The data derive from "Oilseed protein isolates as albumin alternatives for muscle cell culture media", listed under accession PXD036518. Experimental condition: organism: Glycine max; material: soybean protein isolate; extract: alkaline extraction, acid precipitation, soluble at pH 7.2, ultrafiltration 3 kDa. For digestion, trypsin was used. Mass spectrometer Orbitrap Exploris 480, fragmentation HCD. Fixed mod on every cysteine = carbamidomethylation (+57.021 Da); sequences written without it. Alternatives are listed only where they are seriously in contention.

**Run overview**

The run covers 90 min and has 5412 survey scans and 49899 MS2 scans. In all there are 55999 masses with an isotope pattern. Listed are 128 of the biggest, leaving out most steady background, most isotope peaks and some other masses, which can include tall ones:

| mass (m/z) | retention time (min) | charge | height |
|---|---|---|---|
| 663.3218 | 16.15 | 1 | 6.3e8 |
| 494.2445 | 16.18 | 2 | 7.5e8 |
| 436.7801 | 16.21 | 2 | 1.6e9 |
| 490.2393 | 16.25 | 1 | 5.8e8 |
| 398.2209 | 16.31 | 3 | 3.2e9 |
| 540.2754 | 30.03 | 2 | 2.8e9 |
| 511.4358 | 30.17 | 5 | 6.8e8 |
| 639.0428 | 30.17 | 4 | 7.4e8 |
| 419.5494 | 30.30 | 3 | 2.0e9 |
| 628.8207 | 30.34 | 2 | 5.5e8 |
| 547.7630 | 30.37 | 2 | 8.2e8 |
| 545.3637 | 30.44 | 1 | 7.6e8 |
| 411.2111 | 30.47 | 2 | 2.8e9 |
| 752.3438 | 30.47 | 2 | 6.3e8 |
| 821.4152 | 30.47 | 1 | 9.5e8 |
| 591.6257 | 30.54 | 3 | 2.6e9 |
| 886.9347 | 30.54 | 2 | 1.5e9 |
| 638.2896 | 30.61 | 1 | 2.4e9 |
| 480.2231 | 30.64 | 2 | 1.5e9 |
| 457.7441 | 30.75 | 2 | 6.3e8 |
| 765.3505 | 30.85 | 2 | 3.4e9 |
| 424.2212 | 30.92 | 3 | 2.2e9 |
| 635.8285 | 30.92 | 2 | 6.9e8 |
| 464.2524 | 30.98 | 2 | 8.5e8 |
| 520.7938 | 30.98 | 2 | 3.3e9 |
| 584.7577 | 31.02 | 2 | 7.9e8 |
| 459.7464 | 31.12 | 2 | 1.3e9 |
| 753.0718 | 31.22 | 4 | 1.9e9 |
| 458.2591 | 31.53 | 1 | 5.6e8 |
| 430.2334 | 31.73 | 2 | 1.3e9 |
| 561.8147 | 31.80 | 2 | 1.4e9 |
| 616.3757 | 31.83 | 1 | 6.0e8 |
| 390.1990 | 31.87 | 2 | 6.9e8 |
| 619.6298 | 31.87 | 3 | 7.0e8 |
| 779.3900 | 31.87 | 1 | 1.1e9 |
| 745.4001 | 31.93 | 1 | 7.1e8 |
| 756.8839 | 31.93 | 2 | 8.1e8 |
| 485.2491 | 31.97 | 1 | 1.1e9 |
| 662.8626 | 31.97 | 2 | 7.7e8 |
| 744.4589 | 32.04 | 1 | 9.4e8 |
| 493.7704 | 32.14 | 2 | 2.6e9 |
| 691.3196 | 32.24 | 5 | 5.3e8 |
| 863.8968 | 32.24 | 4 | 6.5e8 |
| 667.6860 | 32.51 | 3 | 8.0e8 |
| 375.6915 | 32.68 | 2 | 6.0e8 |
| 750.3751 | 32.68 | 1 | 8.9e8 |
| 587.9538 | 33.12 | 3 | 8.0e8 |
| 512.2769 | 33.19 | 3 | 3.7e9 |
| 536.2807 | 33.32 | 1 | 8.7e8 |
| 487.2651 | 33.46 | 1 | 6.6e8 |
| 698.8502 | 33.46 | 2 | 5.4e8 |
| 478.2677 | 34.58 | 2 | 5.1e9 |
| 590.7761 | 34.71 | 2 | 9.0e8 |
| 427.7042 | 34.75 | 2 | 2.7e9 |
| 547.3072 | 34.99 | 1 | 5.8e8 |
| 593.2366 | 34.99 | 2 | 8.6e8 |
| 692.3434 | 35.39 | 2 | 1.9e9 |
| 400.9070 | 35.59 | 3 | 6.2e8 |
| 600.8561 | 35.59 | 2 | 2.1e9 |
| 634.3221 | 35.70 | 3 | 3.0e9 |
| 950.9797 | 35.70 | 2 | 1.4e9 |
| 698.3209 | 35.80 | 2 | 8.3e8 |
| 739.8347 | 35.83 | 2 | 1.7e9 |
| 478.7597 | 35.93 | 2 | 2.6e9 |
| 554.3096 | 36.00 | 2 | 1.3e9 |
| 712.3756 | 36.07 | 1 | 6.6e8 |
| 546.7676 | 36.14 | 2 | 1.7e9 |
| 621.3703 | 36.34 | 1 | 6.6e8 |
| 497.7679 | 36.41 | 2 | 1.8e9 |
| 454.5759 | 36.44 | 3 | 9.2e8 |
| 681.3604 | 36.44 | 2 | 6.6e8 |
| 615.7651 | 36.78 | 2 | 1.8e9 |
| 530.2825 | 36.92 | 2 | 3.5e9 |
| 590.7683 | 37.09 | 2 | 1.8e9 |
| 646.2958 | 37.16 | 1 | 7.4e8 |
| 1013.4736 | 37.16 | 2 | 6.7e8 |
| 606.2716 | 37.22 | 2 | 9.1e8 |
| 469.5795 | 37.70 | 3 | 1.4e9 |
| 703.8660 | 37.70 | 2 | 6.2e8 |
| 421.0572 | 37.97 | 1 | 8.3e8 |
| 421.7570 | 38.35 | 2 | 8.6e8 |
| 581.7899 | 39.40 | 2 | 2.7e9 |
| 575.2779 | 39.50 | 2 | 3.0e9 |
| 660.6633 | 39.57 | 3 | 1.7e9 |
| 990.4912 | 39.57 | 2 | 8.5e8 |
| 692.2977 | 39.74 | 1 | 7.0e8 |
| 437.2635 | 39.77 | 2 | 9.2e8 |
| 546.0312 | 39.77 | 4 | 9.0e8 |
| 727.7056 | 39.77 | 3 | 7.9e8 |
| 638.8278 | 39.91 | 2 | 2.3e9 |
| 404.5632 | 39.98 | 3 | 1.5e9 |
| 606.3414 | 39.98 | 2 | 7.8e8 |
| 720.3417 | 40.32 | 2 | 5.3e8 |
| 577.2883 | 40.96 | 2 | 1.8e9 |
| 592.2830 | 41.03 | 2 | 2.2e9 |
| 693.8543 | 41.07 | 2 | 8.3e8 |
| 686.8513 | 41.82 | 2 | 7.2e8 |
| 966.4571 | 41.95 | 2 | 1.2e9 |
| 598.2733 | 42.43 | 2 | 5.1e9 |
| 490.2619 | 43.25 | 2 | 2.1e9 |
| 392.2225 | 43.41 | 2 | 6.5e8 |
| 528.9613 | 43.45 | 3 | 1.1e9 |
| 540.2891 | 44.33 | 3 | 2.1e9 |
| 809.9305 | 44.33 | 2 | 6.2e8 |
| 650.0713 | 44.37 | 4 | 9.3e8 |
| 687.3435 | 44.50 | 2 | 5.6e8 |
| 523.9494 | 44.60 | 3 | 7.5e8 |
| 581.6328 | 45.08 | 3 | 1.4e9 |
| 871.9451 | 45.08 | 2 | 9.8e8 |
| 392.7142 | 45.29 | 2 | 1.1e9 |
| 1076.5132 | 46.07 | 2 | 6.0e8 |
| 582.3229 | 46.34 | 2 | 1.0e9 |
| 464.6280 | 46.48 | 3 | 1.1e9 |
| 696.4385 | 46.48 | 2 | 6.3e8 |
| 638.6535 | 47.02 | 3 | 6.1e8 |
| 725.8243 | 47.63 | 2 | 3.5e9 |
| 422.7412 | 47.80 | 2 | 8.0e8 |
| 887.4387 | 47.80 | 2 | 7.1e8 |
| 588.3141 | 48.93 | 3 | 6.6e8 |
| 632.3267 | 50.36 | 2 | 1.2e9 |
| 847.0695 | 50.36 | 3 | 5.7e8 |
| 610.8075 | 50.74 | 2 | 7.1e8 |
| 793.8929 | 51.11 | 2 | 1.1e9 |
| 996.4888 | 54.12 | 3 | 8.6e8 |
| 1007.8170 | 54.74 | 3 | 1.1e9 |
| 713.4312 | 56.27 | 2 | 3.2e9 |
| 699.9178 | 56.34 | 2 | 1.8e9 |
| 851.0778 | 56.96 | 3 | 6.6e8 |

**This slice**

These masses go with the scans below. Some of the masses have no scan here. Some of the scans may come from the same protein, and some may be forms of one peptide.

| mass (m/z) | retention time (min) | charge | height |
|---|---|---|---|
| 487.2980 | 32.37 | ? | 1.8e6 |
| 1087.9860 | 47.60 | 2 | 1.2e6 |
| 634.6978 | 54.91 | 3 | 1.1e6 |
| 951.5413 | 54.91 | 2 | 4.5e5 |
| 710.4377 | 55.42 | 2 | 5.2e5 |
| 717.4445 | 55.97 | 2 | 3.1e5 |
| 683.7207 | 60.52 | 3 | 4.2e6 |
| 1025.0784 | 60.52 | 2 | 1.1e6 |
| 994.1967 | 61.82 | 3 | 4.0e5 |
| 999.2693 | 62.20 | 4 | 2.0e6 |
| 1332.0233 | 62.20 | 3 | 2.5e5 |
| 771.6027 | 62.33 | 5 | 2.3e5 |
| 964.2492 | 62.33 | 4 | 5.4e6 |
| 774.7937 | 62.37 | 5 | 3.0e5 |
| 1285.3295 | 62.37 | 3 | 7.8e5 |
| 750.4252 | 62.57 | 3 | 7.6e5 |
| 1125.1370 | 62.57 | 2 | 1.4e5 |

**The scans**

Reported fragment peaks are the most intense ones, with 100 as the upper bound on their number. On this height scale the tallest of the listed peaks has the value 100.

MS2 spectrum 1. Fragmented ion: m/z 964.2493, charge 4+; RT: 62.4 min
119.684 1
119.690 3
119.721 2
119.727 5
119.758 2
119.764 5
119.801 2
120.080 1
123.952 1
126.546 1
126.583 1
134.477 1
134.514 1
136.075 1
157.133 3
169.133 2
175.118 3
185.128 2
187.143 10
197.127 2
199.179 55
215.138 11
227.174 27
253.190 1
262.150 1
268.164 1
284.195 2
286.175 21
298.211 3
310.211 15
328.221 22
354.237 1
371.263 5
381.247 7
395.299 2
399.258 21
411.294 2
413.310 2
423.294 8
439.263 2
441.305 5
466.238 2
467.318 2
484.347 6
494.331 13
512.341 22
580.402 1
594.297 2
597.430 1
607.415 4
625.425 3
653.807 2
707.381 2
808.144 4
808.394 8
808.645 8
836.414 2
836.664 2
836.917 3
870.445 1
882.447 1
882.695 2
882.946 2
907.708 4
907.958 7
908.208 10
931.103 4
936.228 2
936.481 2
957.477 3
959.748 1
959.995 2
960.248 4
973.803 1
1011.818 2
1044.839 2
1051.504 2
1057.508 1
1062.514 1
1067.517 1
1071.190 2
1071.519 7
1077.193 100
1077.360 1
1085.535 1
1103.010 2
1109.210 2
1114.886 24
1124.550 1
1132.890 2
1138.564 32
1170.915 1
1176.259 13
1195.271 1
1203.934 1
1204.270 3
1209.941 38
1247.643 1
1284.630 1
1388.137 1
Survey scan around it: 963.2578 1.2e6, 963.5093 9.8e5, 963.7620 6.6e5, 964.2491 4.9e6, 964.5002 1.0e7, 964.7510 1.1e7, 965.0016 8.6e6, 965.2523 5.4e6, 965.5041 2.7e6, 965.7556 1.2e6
Assignments:
- 175.118: y1 +R
- 262.150: y2 +S
- 466.238: y4 +GF
- 594.297: y5 +Q
- 707.381: y6 +L
- 870.445: y7 +Y
- 957.477: y8 +S
- 1085.535: y9 +Q
- 1284.630: y11 +AQ
- 1103.010: y19++
- 931.103: y24+++
- 973.803: y25+++ +K
- 1011.818: y26+++ +N
- 1044.839: y27+++ +V
- 1077.193: y28+++ +P
- 1114.886: y29+++ +I
- 1138.564: y30+++ +A
- 1176.259: y31+++ +L
- 882.447: y31++++
- 1209.941: y32+++ +T
- 907.708: y32++++
- 1247.643: y33+++ +I
- 227.174: b2 +LI
- 328.221: b3 +T
- 441.305: b4 +L
- 512.341: b5 +A
- 625.425: b6 +I
- 1067.517: y9-H2O
- 310.211: b3-H2O
- 423.294: b4-H2O
- 494.331: b5-H2O
- 607.415: b6-H2O
- 199.179: a2
- 413.310: a4
- 484.347: a5
- 597.430: a6
- 959.748: p-H2O++++
- 959.995: p-NH3++++
- 157.133: LA-CO internal
- 169.133: PV-CO internal
- 185.128: LA internal
- 187.143: IT-CO internal
- 197.127: PV internal
- 215.138: IT internal
- 268.164: TLA-H2O internal
- 286.175: TLA internal
- 298.211: LAI internal
- 381.247: AIPV internal
- 399.258: ITLA internal
- 439.263: PVNK internal
- 120.080: imm F
- 136.075: imm Y
- 882.695: y31++++ iso1
- 882.946: y31++++ iso2
- 907.958: y32++++ iso1
- 908.208: y32++++ iso2
- 960.248: p-NH3++++ iso1
Peptide: LITLAIPVNKPGRFESFFLSSTEAQQSYLQGFSR with a sodium ion in place of a proton (+21.982 Da) (unlocalised)
How sure: 0.90

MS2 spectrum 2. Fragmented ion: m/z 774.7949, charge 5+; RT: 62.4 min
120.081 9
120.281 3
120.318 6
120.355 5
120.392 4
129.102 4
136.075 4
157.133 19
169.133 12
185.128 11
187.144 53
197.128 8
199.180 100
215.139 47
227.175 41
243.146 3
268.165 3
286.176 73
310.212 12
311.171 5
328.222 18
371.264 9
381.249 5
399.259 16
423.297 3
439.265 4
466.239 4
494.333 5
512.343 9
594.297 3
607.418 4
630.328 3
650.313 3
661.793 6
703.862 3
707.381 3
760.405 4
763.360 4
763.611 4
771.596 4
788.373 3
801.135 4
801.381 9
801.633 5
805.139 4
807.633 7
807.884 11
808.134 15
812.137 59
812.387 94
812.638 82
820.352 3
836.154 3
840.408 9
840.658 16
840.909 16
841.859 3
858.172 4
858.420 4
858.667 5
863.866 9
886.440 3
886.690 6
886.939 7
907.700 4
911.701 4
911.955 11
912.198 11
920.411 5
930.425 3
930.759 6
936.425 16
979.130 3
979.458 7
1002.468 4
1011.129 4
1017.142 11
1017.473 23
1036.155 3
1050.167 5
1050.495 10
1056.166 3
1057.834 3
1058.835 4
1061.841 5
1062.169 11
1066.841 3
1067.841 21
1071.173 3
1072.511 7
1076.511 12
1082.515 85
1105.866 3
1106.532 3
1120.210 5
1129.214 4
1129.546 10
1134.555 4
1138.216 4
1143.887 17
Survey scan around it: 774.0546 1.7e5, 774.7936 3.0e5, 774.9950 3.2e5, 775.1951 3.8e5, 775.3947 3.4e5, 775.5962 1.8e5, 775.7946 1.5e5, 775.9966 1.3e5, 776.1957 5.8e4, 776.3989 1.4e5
Assignments:
- 466.239: y4
- 594.297: y5 +Q
- 707.381: y6 +L
- 820.352: y14++
- 863.866: y15++ +S
- 920.411: y16++ +L
- 936.425: y24+++
- 979.130: y25+++ +K
- 1017.142: y26+++ +N
- 1050.167: y27+++ +V
- 1082.515: y28+++ +P
- 1120.210: y29+++ +I
- 1143.887: y30+++ +A
- 227.175: b2 +LI
- 328.222: b3 +T
- 512.343: b5 +LA
- 310.212: b3-H2O
- 423.297: b4-H2O
- 494.333: b5-H2O
- 607.418: b6-H2O
- 199.180: a2
- 268.165: TLA-H2O internal
- 286.176: TLA internal
- 311.171: PVN internal
- 381.249: AIPV internal
- 399.259: ITLA internal
- 439.265: PVNK internal
- 120.081: imm F
- 136.075: imm Y
- 979.458: y25+++ iso1
- 1017.473: y26+++ iso1
- 1050.495: y27+++ iso1
Peptide: LITLAIPVNKPGRFESFFLSSTEAQQSYLQGFSR with a calcium ion in place of two protons (+37.947 Da); the site is not settled
How sure: 0.40
Also possible: none of these (prob. 0.60)

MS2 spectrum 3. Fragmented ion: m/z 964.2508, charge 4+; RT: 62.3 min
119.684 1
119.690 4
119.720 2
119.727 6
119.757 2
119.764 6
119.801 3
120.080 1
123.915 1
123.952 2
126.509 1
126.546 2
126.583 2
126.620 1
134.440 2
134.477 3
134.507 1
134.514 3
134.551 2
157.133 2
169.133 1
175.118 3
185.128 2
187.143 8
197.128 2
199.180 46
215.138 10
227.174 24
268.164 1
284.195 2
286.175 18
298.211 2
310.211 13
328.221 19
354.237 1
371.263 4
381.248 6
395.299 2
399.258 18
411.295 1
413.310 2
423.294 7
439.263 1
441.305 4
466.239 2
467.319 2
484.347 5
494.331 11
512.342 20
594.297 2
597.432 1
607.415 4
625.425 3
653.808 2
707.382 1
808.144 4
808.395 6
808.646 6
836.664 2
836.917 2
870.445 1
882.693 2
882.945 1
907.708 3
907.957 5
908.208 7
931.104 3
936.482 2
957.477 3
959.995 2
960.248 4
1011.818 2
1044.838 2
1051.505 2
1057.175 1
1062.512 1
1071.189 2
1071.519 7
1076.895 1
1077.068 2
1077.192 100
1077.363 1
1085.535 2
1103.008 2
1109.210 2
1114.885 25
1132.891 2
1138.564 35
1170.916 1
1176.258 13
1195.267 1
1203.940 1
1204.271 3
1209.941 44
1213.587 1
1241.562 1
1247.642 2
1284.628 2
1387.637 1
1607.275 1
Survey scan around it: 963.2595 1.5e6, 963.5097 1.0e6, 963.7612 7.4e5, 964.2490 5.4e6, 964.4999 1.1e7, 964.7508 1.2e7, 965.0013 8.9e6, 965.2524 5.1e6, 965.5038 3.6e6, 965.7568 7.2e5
The same precursor as scan 1 and at about the same time. Recurring here: that scan's y27+++, y28+++, y29+++, y30+++, y31+++, y32+++, y32++++ and y33+++.
Assignments:
- 175.118: y1 +R
- 466.239: y4 +GFS
- 594.297: y5 +Q
- 707.382: y6 +L
- 870.445: y7 +Y
- 957.477: y8 +S
- 1085.535: y9 +Q
- 1213.587: y10 +Q
- 1284.628: y11 +A
- 1103.008: y19++
- 931.104: y24+++
- 1011.818: y26+++ +NK
- 1044.838: y27+++ +V
- 1077.192: y28+++ +P
- 1114.885: y29+++ +I
- 1138.564: y30+++ +A
- 1176.258: y31+++ +L
- 1209.941: y32+++ +T
- 907.708: y32++++
- 1247.642: y33+++ +I
- 227.174: b2 +LI
- 328.221: b3 +T
- 441.305: b4 +L
- 512.342: b5 +A
- 625.425: b6 +I
- 1387.637: y24-NH3++
- 310.211: b3-H2O
- 423.294: b4-H2O
- 494.331: b5-H2O
- 607.415: b6-H2O
- 199.180: a2
- 413.310: a4
- 484.347: a5
- 597.432: a6
- 959.995: p-NH3++++
- 157.133: LA-CO internal
- 169.133: PV-CO internal
- 185.128: LA internal
- 187.143: IT-CO internal
- 197.128: PV internal
- 215.138: IT internal
- 268.164: TLA-H2O internal
- 286.175: TLA internal
- 298.211: LAI internal
- 381.248: AIPV internal
- 399.258: ITLA internal
- 439.263: PVNK internal
- 120.080: imm F
- 907.957: y32++++ iso1
- 908.208: y32++++ iso2
- 960.248: p-NH3++++ iso1
Peptide: LITLAIPVNKPGRFESFFLSSTEAQQSYLQGFSR and a sodium ion in place of a proton (+21.982 Da), position not fixed by the fragments
How sure: 0.90

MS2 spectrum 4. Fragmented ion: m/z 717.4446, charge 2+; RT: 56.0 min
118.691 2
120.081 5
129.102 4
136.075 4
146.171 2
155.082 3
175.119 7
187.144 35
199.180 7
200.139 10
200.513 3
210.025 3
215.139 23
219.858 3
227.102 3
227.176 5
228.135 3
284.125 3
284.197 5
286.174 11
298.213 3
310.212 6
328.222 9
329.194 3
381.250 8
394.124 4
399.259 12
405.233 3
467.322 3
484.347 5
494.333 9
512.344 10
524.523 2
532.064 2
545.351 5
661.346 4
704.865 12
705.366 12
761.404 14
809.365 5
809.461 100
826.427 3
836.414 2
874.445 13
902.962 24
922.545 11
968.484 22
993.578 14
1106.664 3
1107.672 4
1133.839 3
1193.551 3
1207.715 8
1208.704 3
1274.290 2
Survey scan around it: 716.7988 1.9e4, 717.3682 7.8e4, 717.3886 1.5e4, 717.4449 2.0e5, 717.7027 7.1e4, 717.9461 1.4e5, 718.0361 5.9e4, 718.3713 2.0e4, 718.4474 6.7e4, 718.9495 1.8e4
Relative to scan 1, the neutral mass is about 2420.09 Da lighter. Recurring here: that scan's b2, b3, b5 and y1.
Assignments:
- 175.119: y1 +R
- 329.194: y3 +PG
- 809.461: y7
- 405.233: y7++
- 922.545: y8 +I
- 993.578: y9 +A
- 1106.664: y10 +L
- 1207.715: y11 +T
- 227.176: b2 +LI
- 328.222: b3 +T
- 512.344: b5 +LA
- 310.212: b3-H2O
- 494.333: b5-H2O
- 199.180: a2
- 484.347: a5
- 155.082: PG internal
- 187.144: IT-CO internal
- 215.139: IT internal
- 286.174: TLA internal
- 298.213: LAI internal
- 381.250: AIPV internal
- 399.259: ITLA internal
- 1107.672: y10 iso1
Peptide: LITLAIPVNK(ac)PGR
How sure: 0.85
Also possible: none of these (prob. 0.15)

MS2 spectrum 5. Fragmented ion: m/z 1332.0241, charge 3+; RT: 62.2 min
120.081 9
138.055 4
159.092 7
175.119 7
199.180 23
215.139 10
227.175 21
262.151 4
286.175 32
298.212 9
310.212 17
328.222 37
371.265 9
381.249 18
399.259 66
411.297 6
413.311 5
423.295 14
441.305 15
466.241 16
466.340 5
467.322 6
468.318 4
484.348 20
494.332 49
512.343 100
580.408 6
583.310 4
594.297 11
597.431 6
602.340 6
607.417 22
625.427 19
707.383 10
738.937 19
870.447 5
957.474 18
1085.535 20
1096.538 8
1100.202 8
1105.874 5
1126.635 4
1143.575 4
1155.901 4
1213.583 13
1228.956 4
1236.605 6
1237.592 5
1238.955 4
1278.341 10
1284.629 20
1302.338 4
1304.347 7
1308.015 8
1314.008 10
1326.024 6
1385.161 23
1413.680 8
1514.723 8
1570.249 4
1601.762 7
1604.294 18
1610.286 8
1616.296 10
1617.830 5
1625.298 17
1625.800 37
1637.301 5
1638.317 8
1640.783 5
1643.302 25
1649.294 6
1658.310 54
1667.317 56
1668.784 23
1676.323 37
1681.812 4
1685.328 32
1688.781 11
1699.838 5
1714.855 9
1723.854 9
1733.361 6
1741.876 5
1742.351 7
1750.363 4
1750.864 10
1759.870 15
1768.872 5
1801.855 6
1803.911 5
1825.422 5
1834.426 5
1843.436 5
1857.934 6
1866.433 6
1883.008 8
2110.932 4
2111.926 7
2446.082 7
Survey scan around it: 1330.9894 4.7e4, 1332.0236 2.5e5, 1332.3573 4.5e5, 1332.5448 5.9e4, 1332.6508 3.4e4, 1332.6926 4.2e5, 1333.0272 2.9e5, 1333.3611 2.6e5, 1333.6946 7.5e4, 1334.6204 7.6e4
Relative to scan 3, the neutral mass is about 140.08 Da heavier. Recurring here: that scan's y4, y5, y6, y7, y8, y9, y10 and y11.
Assignments:
- 175.119: y1 +R
- 262.151: y2 +S
- 466.241: y4 +GF
- 594.297: y5 +Q
- 707.383: y6 +L
- 870.447: y7 +Y
- 957.474: y8 +S
- 1085.535: y9 +Q
- 1213.583: y10 +Q
- 1284.629: y11 +A
- 1413.680: y12 +E
- 1514.723: y13 +T
- 1601.762: y14 +S
- 1688.781: y15 +S
- 1801.855: y16 +L
- 1385.161: y24++
- 1685.328: y28++
- 1741.876: y29++ +I
- 227.175: b2 +LI
- 328.222: b3 +T
- 441.305: b4 +L
- 512.343: b5 +A
- 625.427: b6 +I
- 1676.323: y28-H2O++
- 1733.361: y29-NH3++
- 1768.872: y30-NH3++
- 1825.422: y31-NH3++
- 310.212: b3-H2O
- 423.295: b4-H2O
- 494.332: b5-H2O
- 607.417: b6-H2O
- 1857.934: b32-H2O++
- 199.180: a2
- 413.311: a4
- 484.348: a5
- 597.431: a6
- 1326.024: p-H2O+++
- 215.139: IT internal
- 286.175: TLA internal
- 298.212: LAI internal
- 381.249: AIPV internal
- 399.259: ITLA internal
- 120.081: imm F
Peptide: LITLAIPVNK(hex)PGRFESFFLSSTEAQQSYLQGFSR
How sure: 0.90

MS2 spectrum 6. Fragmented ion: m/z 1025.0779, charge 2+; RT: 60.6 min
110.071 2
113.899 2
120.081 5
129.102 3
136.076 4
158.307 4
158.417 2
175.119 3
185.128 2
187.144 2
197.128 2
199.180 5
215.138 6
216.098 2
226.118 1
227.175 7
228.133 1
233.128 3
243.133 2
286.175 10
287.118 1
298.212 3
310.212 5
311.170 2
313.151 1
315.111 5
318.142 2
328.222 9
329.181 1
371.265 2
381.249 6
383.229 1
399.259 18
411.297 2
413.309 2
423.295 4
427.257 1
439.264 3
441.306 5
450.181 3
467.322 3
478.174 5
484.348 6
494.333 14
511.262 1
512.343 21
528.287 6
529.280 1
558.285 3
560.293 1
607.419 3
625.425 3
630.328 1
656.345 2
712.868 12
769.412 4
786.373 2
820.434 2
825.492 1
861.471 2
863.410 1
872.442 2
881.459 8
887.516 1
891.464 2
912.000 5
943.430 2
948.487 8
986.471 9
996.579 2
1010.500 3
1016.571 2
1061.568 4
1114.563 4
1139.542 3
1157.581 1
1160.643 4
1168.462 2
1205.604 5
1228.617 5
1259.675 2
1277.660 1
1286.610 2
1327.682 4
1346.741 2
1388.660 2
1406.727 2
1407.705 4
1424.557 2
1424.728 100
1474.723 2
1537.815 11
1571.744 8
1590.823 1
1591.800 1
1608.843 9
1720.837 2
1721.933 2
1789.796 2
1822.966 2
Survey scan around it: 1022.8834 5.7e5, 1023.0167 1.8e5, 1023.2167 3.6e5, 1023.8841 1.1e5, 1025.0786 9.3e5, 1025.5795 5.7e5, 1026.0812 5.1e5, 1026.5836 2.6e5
Relative to scan 4, the neutral mass is about 615.27 Da heavier. The peaks in common include that scan's b2, b3 and b5. Shifted by that mass, divided by the ion's charge: scan 4's y7 to 1424.728 (y12 here), y7++ to 712.868 (y12++ here), y8 to 1537.815 (y13 here), y9 to 1608.843 (y14 here), y10 to 1721.933 (y15 here).
Assignments:
- 313.151: y2 +FF
- 986.471: y8
- 1114.563: y9 +K
- 1228.617: y10 +N
- 1327.682: y11 +V
- 1424.728: y12 +P
- 712.868: y12++
- 1537.815: y13 +I
- 769.412: y13++
- 1608.843: y14 +A
- 1721.933: y15 +L
- 861.471: y15++
- 1822.966: y16 +T
- 912.000: y16++
- 227.175: b2 +LI
- 328.222: b3 +T
- 441.306: b4 +L
- 512.343: b5 +A
- 625.425: b6 +I
- 825.492: b15++
- 1406.727: y12-H2O
- 1407.705: y12-NH3
- 1590.823: y14-H2O
- 310.212: b3-H2O
- 423.295: b4-H2O
- 494.333: b5-H2O
- 607.419: b6-H2O
- 199.180: a2
- 413.309: a4
- 484.348: a5
- 1016.571: p-NH3++
- 185.128: LA internal
- 187.144: IT-CO internal
- 197.128: PV internal
- 215.138: IT internal
- 286.175: TLA internal
- 298.212: LAI internal
- 311.170: PVN internal
- 381.249: AIPV internal
- 399.259: ITLA internal
- 439.264: PVNK internal
- 120.081: imm F
Peptide: LITLAIPVNKPGRFESFF
How sure: 0.99

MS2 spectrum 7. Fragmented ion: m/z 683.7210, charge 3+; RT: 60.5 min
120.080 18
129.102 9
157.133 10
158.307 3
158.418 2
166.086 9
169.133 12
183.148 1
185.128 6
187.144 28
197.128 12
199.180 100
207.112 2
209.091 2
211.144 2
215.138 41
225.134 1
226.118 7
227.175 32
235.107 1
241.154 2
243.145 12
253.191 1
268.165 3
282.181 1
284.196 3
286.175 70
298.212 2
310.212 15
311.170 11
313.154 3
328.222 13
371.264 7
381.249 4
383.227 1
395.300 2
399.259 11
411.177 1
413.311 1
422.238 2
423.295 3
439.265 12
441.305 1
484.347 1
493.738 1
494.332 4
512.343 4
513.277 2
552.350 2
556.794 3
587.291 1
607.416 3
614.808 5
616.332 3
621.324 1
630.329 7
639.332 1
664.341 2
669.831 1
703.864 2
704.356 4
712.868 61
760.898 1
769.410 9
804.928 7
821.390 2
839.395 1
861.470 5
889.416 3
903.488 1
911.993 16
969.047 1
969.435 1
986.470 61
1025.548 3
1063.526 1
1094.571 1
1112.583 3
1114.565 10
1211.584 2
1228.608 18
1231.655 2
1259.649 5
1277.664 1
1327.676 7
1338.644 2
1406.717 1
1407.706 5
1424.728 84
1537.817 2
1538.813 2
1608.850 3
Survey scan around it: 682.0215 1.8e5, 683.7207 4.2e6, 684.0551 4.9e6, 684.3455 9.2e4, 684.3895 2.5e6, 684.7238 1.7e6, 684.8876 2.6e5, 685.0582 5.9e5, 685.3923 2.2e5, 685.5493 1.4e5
Same neutral mass as scan 6, at another charge and at about the same time. Shared peaks include that scan's y11, y12, y12++, y13, y13++, y14, y15++ and y16++.
Assignments:
- 166.086: y1 +F
- 313.154: y2 +F
- 889.416: y7
- 986.470: y8 +P
- 493.738: y8++
- 1114.565: y9 +K
- 1228.608: y10 +N
- 614.808: y10++
- 1327.676: y11 +V
- 664.341: y11++
- 1424.728: y12 +P
- 712.868: y12++
- 1537.817: y13 +I
- 769.410: y13++
- 1608.850: y14 +A
- 804.928: y14++
- 861.470: y15++ +L
- 911.993: y16++ +T
- 227.175: b2 +LI
- 328.222: b3 +T
- 441.305: b4 +L
- 512.343: b5 +A
- 969.435: y8-NH3
- 1211.584: y10-NH3
- 1406.717: y12-H2O
- 1407.706: y12-NH3
- 703.864: y12-H2O++
- 704.356: y12-NH3++
- 760.898: y13-NH3++
- 903.488: y16-NH3++
- 310.212: b3-H2O
- 423.295: b4-H2O
- 494.332: b5-H2O
- 607.416: b6-H2O
- 199.180: a2
- 413.311: a4
- 484.347: a5
- 157.133: LA-CO internal
- 169.133: PV-CO internal
- 183.148: IP-CO internal
- 185.128: LA internal
- 187.144: IT-CO internal
- 197.128: PV internal
- 207.112: SF-CO internal
- 211.144: IP internal
- 215.138: IT internal
- 235.107: SF internal
- 243.145: NK internal
- 268.165: TLA-H2O internal
- 282.181: AIP internal
- 286.175: TLA internal
- 298.212: LAI internal
- 311.170: PVN internal
- 381.249: AIPV internal
- 399.259: ITLA internal
- 439.265: PVNK internal
- 587.291: PGRFE internal
- 120.080: imm F
- 1538.813: y13 iso1
Peptide: LITLAIPVNKPGRFESFF
How sure: 0.99

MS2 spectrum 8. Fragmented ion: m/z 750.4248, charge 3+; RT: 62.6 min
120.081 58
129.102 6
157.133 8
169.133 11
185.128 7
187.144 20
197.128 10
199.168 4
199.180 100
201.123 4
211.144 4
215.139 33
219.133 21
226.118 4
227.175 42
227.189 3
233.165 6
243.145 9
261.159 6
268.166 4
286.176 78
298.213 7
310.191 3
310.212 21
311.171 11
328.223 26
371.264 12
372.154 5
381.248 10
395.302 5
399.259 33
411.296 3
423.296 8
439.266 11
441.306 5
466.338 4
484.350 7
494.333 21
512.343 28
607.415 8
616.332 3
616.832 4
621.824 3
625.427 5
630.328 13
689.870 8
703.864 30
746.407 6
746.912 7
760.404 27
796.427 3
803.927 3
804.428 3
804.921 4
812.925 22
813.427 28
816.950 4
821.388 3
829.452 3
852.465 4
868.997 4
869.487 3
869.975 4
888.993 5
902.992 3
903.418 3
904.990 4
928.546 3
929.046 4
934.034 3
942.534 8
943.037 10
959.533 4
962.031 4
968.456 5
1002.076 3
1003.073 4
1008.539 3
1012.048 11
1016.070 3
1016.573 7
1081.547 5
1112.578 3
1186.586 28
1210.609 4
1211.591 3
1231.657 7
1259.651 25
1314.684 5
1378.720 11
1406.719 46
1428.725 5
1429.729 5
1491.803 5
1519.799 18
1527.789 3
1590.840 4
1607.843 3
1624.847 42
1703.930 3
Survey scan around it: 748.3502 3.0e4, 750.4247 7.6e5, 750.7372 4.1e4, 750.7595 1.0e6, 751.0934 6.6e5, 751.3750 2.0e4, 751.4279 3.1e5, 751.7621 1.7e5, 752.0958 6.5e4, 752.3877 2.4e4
Compared with scan 6, the neutral mass is about 200.11 Da heavier. Shared peaks include scan 6's b2, b3, b4, b5 and b6. Shifted by that mass: scan 6's y8 to 1186.586 (y10 here), y9 to 1314.684 (y11 here), y10 to 1428.725 (y12 here), y11 to 1527.789 (y13 here), y12 to 1624.847 (y14 here).
Assignments:
- 219.133: y2 +LS
- 1186.586: y10
- 1314.684: y11 +K
- 1428.725: y12 +N
- 1527.789: y13 +V
- 1624.847: y14 +P
- 812.925: y14++
- 904.990: y16++ +AI
- 1012.048: y18++ +TL
- 227.175: b2 +LI
- 328.223: b3 +T
- 441.306: b4 +L
- 512.343: b5 +A
- 625.427: b6 +I
- 868.997: b16++
- 942.534: b17++ +F
- 1016.070: b18++ +F
- 201.123: y2-H2O
- 803.927: y14-H2O++
- 310.212: b3-H2O
- 423.296: b4-H2O
- 494.333: b5-H2O
- 607.415: b6-H2O
- 199.180: a2
- 484.350: a5
- 157.133: LA-CO internal
- 169.133: PV-CO internal
- 185.128: LA internal
- 187.144: IT-CO internal
- 197.128: PV internal
- 211.144: IP internal
- 215.139: IT internal
- 233.165: FL-CO internal
- 243.145: NK internal
- 261.159: FL internal
- 268.166: TLA-H2O internal
- 286.176: TLA internal
- 298.213: LAI internal
- 311.171: PVN internal
- 381.248: AIPV internal
- 399.259: ITLA internal
- 439.266: PVNK internal
- 120.081: imm F
- 804.428: y14-H2O++ iso1
- 813.427: y14++ iso1
- 943.037: b17++ iso1
- 1016.573: b18++ iso1
- 1429.729: y12 iso1
Peptide: LITLAIPVNKPGRFESFFLS
How sure: 0.99

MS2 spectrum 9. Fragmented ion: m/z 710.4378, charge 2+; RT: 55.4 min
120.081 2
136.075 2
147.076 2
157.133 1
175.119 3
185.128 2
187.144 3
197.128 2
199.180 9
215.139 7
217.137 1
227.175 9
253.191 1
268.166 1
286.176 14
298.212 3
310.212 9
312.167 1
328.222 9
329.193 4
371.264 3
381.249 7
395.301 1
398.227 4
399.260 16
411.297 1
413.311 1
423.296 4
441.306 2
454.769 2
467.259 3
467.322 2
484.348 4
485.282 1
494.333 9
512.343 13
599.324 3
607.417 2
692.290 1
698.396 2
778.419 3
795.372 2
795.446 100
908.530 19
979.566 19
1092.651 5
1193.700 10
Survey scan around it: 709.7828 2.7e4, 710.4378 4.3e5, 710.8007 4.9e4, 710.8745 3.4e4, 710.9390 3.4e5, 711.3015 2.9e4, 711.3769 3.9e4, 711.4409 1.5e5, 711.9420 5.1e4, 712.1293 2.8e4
Compared with scan 4, this peptide measures about 14.01 Da lighter. Recurring here: that scan's b2, b3, b5, y1 and y3. Shifted by that mass, divided by the ion's charge: that scan's y7 to 795.446, y7++ to 398.227, y8 to 908.530, y9 to 979.566, y10 to 1092.651.
Assignments:
- 175.119: y1 +R
- 329.193: y3 +PG
- 485.282: y4 +K(fo)
- 599.324: y5 +N
- 698.396: y6 +V
- 795.446: y7 +P
- 398.227: y7++
- 908.530: y8 +I
- 454.769: y8++
- 979.566: y9 +A
- 1092.651: y10 +L
- 1193.700: y11 +T
- 227.175: b2 +LI
- 328.222: b3 +T
- 441.306: b4 +L
- 512.343: b5 +A
- 312.167: y3-NH3
- 778.419: y7-NH3
- 310.212: b3-H2O
- 423.296: b4-H2O
- 494.333: b5-H2O
- 607.417: b6-H2O
- 199.180: a2
- 413.311: a4
- 484.348: a5
- 157.133: LA-CO internal
- 185.128: LA internal
- 187.144: IT-CO internal
- 197.128: PV internal
- 215.139: IT internal
- 268.166: TLA-H2O internal
- 286.176: TLA internal
- 298.212: LAI internal
- 381.249: AIPV internal
- 399.260: ITLA internal
- 467.259: PVNK(fo) internal
Peptide: LITLAIPVNK(fo)PGR
How sure: 0.90

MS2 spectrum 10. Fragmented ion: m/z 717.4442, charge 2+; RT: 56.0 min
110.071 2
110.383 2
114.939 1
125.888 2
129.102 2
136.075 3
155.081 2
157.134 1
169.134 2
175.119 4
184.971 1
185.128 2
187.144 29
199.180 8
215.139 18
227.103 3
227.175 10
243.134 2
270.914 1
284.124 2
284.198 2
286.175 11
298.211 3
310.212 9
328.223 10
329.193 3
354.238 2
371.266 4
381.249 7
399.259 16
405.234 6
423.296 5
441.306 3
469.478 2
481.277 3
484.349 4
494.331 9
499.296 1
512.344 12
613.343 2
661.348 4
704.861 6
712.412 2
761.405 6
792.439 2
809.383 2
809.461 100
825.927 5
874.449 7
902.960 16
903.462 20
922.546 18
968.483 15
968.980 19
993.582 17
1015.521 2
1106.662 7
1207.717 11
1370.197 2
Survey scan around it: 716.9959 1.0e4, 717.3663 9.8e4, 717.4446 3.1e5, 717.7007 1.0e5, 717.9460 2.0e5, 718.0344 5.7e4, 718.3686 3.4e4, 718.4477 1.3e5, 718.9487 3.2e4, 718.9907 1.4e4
The same precursor as scan 4 and at about the same time. The peaks in common include scan 4's y1, y3, y7, y7++, y8, y9, y10 and y11.
Assignments:
- 175.119: y1 +R
- 329.193: y3 +PG
- 499.296: y4 +K(ac)
- 613.343: y5 +N
- 712.412: y6 +V
- 809.461: y7 +P
- 405.234: y7++
- 922.546: y8 +I
- 993.582: y9 +A
- 1106.662: y10 +L
- 1207.717: y11 +T
- 227.175: b2 +LI
- 328.223: b3 +T
- 441.306: b4 +L
- 512.344: b5 +A
- 792.439: y7-NH3
- 310.212: b3-H2O
- 423.296: b4-H2O
- 494.331: b5-H2O
- 199.180: a2
- 484.349: a5
- 155.081: PG internal
- 157.134: LA-CO internal
- 185.128: LA internal
- 187.144: IT-CO internal
- 215.139: IT internal
- 286.175: TLA internal
- 298.211: LAI internal
- 381.249: AIPV internal
- 399.259: ITLA internal
- 481.277: PVNK(ac) internal
Peptide: LITLAIPVNK(ac)PGR
How sure: 0.90

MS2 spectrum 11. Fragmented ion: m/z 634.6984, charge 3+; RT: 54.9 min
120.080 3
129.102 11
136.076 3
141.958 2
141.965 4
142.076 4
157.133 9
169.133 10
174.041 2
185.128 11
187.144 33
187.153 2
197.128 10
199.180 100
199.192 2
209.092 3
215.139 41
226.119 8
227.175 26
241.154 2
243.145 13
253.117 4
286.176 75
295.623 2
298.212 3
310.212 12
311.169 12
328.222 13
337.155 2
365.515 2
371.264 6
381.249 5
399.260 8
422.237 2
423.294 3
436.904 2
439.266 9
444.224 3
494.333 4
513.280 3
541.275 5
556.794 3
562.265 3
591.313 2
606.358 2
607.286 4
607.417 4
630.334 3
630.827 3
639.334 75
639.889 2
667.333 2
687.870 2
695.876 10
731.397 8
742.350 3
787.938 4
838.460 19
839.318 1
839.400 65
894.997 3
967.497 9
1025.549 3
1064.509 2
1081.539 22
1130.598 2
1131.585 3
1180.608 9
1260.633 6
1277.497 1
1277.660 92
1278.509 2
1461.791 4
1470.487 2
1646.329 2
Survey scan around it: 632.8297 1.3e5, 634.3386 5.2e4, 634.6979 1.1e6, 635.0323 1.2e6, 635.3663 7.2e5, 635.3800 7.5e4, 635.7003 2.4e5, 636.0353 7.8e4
Against scan 7, the neutral mass is about 147.07 Da lighter. Shared peaks include that scan's b2 and b3. Shifted by that mass, divided by the ion's charge: scan 7's y7 to 742.350 (y6 here), y8 to 839.400 (y7 here), y9 to 967.497 (y8 here), y10 to 1081.539 (y9 here), y10++ to 541.275 (y9++ here).
Assignments:
- 253.117: y2 +SF
- 742.350: y6
- 839.400: y7 +P
- 967.497: y8 +K
- 1081.539: y9 +N
- 541.275: y9++
- 1180.608: y10 +V
- 1277.660: y11 +P
- 639.334: y11++
- 695.876: y12++ +I
- 1461.791: y13 +A
- 731.397: y13++
- 787.938: y14++ +L
- 838.460: y15++ +T
- 894.997: y16++ +I
- 227.175: b2 +LI
- 328.222: b3 +T
- 1064.509: y9-NH3
- 1260.633: y11-NH3
- 630.334: y11-H2O++
- 630.827: y11-NH3++
- 310.212: b3-H2O
- 423.294: b4-H2O
- 494.333: b5-H2O
- 607.417: b6-H2O
- 199.180: a2
- 157.133: LA-CO internal
- 169.133: PV-CO internal
- 185.128: LA internal
- 187.144: IT-CO internal
- 197.128: PV internal
- 215.139: IT internal
- 243.145: NK internal
- 286.176: TLA internal
- 298.212: LAI internal
- 311.169: PVN internal
- 381.249: AIPV internal
- 399.260: ITLA internal
- 439.266: PVNK internal
- 120.080: imm F
Peptide: LITLAIPVNKPGRFESF
How sure: 0.99

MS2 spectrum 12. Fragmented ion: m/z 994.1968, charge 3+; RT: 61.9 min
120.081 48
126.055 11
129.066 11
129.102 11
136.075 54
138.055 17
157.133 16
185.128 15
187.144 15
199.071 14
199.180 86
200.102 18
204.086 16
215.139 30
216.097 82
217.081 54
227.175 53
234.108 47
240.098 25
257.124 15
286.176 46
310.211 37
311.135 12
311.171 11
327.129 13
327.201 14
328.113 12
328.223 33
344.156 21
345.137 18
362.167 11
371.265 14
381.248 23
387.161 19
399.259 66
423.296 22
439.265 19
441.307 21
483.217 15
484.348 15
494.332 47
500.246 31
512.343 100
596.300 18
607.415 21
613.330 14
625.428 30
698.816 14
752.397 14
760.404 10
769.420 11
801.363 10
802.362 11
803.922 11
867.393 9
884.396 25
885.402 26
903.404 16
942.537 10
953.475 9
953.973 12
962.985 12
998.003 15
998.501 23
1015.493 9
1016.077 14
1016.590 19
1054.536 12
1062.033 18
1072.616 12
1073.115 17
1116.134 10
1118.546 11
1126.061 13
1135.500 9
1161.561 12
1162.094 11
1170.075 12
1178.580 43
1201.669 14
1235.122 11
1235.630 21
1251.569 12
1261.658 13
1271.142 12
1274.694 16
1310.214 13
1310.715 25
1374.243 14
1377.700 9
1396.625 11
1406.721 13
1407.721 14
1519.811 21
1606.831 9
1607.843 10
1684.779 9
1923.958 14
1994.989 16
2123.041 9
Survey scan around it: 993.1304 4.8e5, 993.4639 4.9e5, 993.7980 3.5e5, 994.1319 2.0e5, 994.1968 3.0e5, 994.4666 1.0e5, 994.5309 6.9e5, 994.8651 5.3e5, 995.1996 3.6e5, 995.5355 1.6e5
Compared with scan 8, this peptide measures about 731.32 Da heavier. Shared peaks include that scan's b2, b3, b4, b5, b6, b17++ and b18++. Moved by the same mass, divided by the ion's charge: scan 8's y14++ to 1178.580 (y21++ here), y18++ to 1377.700 (y25++ here).
Assignments:
- 234.108: y2 +QS
- 362.167: y3 +Q
- 1178.580: y21++
- 1235.122: y22++ +I
- 1377.700: y25++ +TLA
- 227.175: b2 +LI
- 328.223: b3 +T
- 441.307: b4 +L
- 512.343: b5 +A
- 625.428: b6 +I
- 942.537: b17++
- 1016.077: b18++ +F
- 1072.616: b19++ +L
- 1116.134: b20++ +S
- 1274.694: b23++ +STE
- 1310.214: b24++ +A
- 1374.243: b25++ +Q
- 216.097: y2-H2O
- 217.081: y2-NH3
- 344.156: y3-H2O
- 345.137: y3-NH3
- 1170.075: y21-NH3++
- 310.211: b3-H2O
- 423.296: b4-H2O
- 494.332: b5-H2O
- 607.415: b6-H2O
- 1201.669: b22-NH3++
- 199.180: a2
- 484.348: a5
- 157.133: LA-CO internal
- 185.128: LA internal
- 187.144: IT-CO internal
- 200.102: AQ internal
- 215.139: IT internal
- 257.124: QQ internal
- 286.176: TLA internal
- 311.171: PVN internal
- 381.248: AIPV internal
- 399.259: ITLA internal
- 439.265: PVNK internal
- 120.081: imm F
- 1073.115: b19++ iso1
- 1235.630: y22++ iso1
- 1310.715: b24++ iso1
Peptide: LITLAIPVNKPGRFESFFLSSTEAQQS
How sure: 0.90

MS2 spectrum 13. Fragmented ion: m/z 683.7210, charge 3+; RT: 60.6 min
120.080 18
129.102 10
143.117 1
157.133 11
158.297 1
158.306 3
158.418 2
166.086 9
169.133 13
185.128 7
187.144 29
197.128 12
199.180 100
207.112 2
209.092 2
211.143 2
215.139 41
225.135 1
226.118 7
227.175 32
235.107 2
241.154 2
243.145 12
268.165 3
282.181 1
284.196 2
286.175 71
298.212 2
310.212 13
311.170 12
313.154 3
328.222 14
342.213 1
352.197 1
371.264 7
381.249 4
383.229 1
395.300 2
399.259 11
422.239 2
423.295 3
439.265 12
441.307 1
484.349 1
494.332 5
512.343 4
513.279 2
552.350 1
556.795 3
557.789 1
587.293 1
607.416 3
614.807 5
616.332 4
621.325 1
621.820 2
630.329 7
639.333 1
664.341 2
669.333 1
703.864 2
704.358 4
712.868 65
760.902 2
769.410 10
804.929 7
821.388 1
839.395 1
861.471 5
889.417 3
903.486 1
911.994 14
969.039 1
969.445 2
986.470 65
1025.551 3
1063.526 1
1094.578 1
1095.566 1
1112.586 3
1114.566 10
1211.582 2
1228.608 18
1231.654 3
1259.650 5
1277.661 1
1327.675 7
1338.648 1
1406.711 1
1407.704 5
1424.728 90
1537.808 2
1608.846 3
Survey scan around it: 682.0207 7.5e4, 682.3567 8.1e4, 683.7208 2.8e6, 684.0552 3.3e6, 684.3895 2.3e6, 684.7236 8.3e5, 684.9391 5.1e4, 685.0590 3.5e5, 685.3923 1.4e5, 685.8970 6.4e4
The same precursor as scan 7 and at about the same time. The peaks in common include scan 7's y12, y12++, y13, y13++, y14, y14++, y15++ and y16++.
Assignments:
- 166.086: y1 +F
- 313.154: y2 +F
- 889.417: y7
- 986.470: y8 +P
- 1114.566: y9 +K
- 557.789: y9++
- 1228.608: y10 +N
- 614.807: y10++
- 1327.675: y11 +V
- 664.341: y11++
- 1424.728: y12 +P
- 712.868: y12++
- 1537.808: y13 +I
- 769.410: y13++
- 1608.846: y14 +A
- 804.929: y14++
- 861.471: y15++ +L
- 911.994: y16++ +T
- 227.175: b2 +LI
- 328.222: b3 +T
- 441.307: b4 +L
- 512.343: b5 +A
- 969.445: y8-NH3
- 1211.582: y10-NH3
- 1406.711: y12-H2O
- 1407.704: y12-NH3
- 703.864: y12-H2O++
- 704.358: y12-NH3++
- 760.902: y13-NH3++
- 903.486: y16-NH3++
- 310.212: b3-H2O
- 423.295: b4-H2O
- 494.332: b5-H2O
- 607.416: b6-H2O
- 199.180: a2
- 484.349: a5
- 157.133: LA-CO internal
- 169.133: PV-CO internal
- 185.128: LA internal
- 187.144: IT-CO internal
- 197.128: PV internal
- 207.112: SF-CO internal
- 211.143: IP internal
- 215.139: IT internal
- 235.107: SF internal
- 243.145: NK internal
- 268.165: TLA-H2O internal
- 282.181: AIP internal
- 286.175: TLA internal
- 298.212: LAI internal
- 311.170: PVN internal
- 342.213: VNK internal
- 381.249: AIPV internal
- 399.259: ITLA internal
- 439.265: PVNK internal
- 587.293: PGRFE internal
- 120.080: imm F
Peptide: LITLAIPVNKPGRFESFF
How sure: 0.99

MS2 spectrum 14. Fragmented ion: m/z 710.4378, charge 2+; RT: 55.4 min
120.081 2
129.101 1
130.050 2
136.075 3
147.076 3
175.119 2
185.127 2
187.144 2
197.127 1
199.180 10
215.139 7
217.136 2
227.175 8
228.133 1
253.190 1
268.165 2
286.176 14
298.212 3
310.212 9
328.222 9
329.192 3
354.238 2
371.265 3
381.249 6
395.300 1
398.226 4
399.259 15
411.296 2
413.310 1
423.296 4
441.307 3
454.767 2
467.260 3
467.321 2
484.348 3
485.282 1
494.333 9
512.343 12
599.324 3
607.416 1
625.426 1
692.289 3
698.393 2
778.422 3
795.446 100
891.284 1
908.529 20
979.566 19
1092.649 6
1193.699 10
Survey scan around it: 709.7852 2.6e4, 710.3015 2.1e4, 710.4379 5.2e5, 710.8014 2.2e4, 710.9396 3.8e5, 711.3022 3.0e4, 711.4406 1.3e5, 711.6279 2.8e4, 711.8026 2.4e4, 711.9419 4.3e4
Same precursor as scan 9 and at about the same time. Shared peaks include that scan's y6, y7, y7++, y8, y8++, y9, y10 and y11.
Assignments:
- 175.119: y1 +R
- 329.192: y3 +PG
- 485.282: y4 +K(fo)
- 599.324: y5 +N
- 698.393: y6 +V
- 795.446: y7 +P
- 398.226: y7++
- 908.529: y8 +I
- 454.767: y8++
- 979.566: y9 +A
- 1092.649: y10 +L
- 1193.699: y11 +T
- 227.175: b2 +LI
- 328.222: b3 +T
- 441.307: b4 +L
- 512.343: b5 +A
- 625.426: b6 +I
- 778.422: y7-NH3
- 310.212: b3-H2O
- 423.296: b4-H2O
- 494.333: b5-H2O
- 607.416: b6-H2O
- 199.180: a2
- 413.310: a4
- 484.348: a5
- 185.127: LA internal
- 187.144: IT-CO internal
- 197.127: PV internal
- 215.139: IT internal
- 268.165: TLA-H2O internal
- 286.176: TLA internal
- 298.212: LAI internal
- 381.249: AIPV internal
- 399.259: ITLA internal
- 467.260: PVNK(fo) internal
Peptide: LITLAIPVNK(fo)PGR
How sure: 0.90

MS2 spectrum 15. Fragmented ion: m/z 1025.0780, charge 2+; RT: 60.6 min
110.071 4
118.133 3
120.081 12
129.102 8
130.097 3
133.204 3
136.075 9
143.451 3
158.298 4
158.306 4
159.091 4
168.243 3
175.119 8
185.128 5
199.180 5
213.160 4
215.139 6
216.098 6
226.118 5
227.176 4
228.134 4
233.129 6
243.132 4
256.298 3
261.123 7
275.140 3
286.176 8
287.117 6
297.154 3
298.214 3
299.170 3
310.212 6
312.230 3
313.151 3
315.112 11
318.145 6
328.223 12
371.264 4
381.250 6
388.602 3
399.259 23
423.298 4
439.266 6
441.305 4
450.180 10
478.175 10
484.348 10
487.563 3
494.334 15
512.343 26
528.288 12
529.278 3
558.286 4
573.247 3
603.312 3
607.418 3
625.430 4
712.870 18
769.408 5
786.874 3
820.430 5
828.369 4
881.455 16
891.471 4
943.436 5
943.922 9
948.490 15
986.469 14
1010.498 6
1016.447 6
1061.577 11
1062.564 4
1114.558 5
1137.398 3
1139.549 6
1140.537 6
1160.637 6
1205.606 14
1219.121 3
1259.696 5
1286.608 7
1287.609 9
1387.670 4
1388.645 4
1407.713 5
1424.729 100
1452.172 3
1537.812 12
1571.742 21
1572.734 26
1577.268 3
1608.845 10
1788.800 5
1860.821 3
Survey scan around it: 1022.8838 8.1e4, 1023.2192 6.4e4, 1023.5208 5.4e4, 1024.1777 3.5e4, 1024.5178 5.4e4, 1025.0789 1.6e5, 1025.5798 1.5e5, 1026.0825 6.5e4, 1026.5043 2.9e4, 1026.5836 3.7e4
Same precursor as scan 6 and at about the same time. Recurring here: that scan's y2, y8, y9, y12, y12++, y13, y13++ and y14.
Assignments:
- 313.151: y2 +FF
- 986.469: y8
- 1114.558: y9 +K
- 1424.729: y12 +PVN
- 712.870: y12++
- 1537.812: y13 +I
- 769.408: y13++
- 1608.845: y14 +A
- 227.176: b2 +LI
- 328.223: b3 +T
- 441.305: b4 +L
- 512.343: b5 +A
- 625.430: b6 +I
- 1407.713: y12-NH3
- 310.212: b3-H2O
- 423.298: b4-H2O
- 494.334: b5-H2O
- 607.418: b6-H2O
- 199.180: a2
- 484.348: a5
- 286.176: TLA internal
- 298.214: LAI internal
- 381.250: AIPV internal
- 399.259: ITLA internal
- 439.266: PVNK internal
- 120.081: imm F
Peptide: LITLAIPVNKPGRFESFF
How sure: 0.90

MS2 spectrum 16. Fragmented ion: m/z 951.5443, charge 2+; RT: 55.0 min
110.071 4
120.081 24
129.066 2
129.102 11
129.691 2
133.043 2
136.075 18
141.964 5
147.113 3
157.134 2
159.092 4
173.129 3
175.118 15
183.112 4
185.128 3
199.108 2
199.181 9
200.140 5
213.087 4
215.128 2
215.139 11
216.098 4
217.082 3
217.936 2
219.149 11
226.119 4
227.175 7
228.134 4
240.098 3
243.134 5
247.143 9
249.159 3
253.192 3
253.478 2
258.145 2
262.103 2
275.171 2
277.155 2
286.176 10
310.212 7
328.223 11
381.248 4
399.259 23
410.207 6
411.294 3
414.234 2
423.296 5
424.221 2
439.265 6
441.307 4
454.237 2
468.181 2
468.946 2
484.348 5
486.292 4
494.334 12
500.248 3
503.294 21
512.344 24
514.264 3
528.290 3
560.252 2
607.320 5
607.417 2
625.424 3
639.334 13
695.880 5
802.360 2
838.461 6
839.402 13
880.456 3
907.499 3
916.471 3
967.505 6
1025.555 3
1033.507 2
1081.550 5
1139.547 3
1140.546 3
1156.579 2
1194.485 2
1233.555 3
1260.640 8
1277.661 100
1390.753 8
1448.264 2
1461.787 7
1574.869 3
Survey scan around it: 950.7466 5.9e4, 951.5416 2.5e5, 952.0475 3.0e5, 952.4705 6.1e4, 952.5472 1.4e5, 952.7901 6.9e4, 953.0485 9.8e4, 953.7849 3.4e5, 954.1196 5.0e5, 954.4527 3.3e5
The same neutral mass as scan 11, in a different charge state and at about the same time. The peaks in common include that scan's y7, y8, y9, y11, y11++, y12++, y13 and y15++.
Assignments:
- 839.402: y7
- 967.505: y8 +K
- 1081.550: y9 +N
- 1277.661: y11 +PV
- 639.334: y11++
- 1390.753: y12 +I
- 695.880: y12++
- 1461.787: y13 +A
- 1574.869: y14 +L
- 838.461: y15++ +T
- 227.175: b2 +LI
- 328.223: b3 +T
- 441.307: b4 +L
- 512.344: b5 +A
- 625.424: b6 +I
- 1260.640: y11-NH3
- 310.212: b3-H2O
- 423.296: b4-H2O
- 494.334: b5-H2O
- 607.417: b6-H2O
- 199.181: a2
- 484.348: a5
- 157.134: LA-CO internal
- 185.128: LA internal
- 215.139: IT internal
- 217.082: ES internal
- 286.176: TLA internal
- 381.248: AIPV internal
- 399.259: ITLA internal
- 439.265: PVNK internal
- 120.081: imm F
Peptide: LITLAIPVNKPGRFESF
How sure: 0.99

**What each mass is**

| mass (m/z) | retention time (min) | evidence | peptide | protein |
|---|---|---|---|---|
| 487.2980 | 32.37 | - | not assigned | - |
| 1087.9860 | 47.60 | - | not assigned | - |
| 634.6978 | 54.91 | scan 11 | LITLAIPVNKPGRFESF | CG-3 |
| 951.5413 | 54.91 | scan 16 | LITLAIPVNKPGRFESF | CG-3 |
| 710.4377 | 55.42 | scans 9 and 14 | LITLAIPVNK(fo)PGR | CG-3 |
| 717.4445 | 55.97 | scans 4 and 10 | LITLAIPVNK(ac)PGR | CG-3 |
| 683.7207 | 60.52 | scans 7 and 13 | LITLAIPVNKPGRFESFF | CG-3 |
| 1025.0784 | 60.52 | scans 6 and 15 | LITLAIPVNKPGRFESFF | CG-3 |
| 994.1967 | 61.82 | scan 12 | LITLAIPVNKPGRFESFFLSSTEAQQS | CG-3 |
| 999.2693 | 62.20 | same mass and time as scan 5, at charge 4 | LITLAIPVNK(hex)PGRFESFFLSSTEAQQSYLQGFSR | CG-3 |
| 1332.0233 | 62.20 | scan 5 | LITLAIPVNK(hex)PGRFESFFLSSTEAQQSYLQGFSR | CG-3 |
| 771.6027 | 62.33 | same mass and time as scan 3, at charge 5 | LITLAIPVNKPGRFESFFLSSTEAQQSYLQGFSR with a sodium ion in place of a proton (+21.982 Da); the site is not settled | CG-3 |
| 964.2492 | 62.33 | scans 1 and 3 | LITLAIPVNKPGRFESFFLSSTEAQQSYLQGFSR and a sodium ion in place of a proton (+21.982 Da), position not fixed by the fragments | CG-3 |
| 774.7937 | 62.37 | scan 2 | LITLAIPVNKPGRFESFFLSSTEAQQSYLQGFSR and a calcium ion in place of two protons (+37.947 Da), position not fixed by the fragments (only a guess) | CG-3, if the peptide is right |
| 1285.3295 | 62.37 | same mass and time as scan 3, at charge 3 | LITLAIPVNKPGRFESFFLSSTEAQQSYLQGFSR with a sodium ion in place of a proton (+21.982 Da); the site is not settled | CG-3 |
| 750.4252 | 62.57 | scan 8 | LITLAIPVNKPGRFESFFLS | CG-3 |
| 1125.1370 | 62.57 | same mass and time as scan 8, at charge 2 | LITLAIPVNKPGRFESFFLS | CG-3 |

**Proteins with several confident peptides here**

- Scans 1, 3, 4, 5, 6, 7, 8, 9, 10, 11, 12, 13, 14, 15 and 16: 6 peptides of Beta-conglycinin alpha subunit 1 (CG-3, P0DO16). These scans cover residues 306-339 of its 605 residues. Scan 2 may belong here too.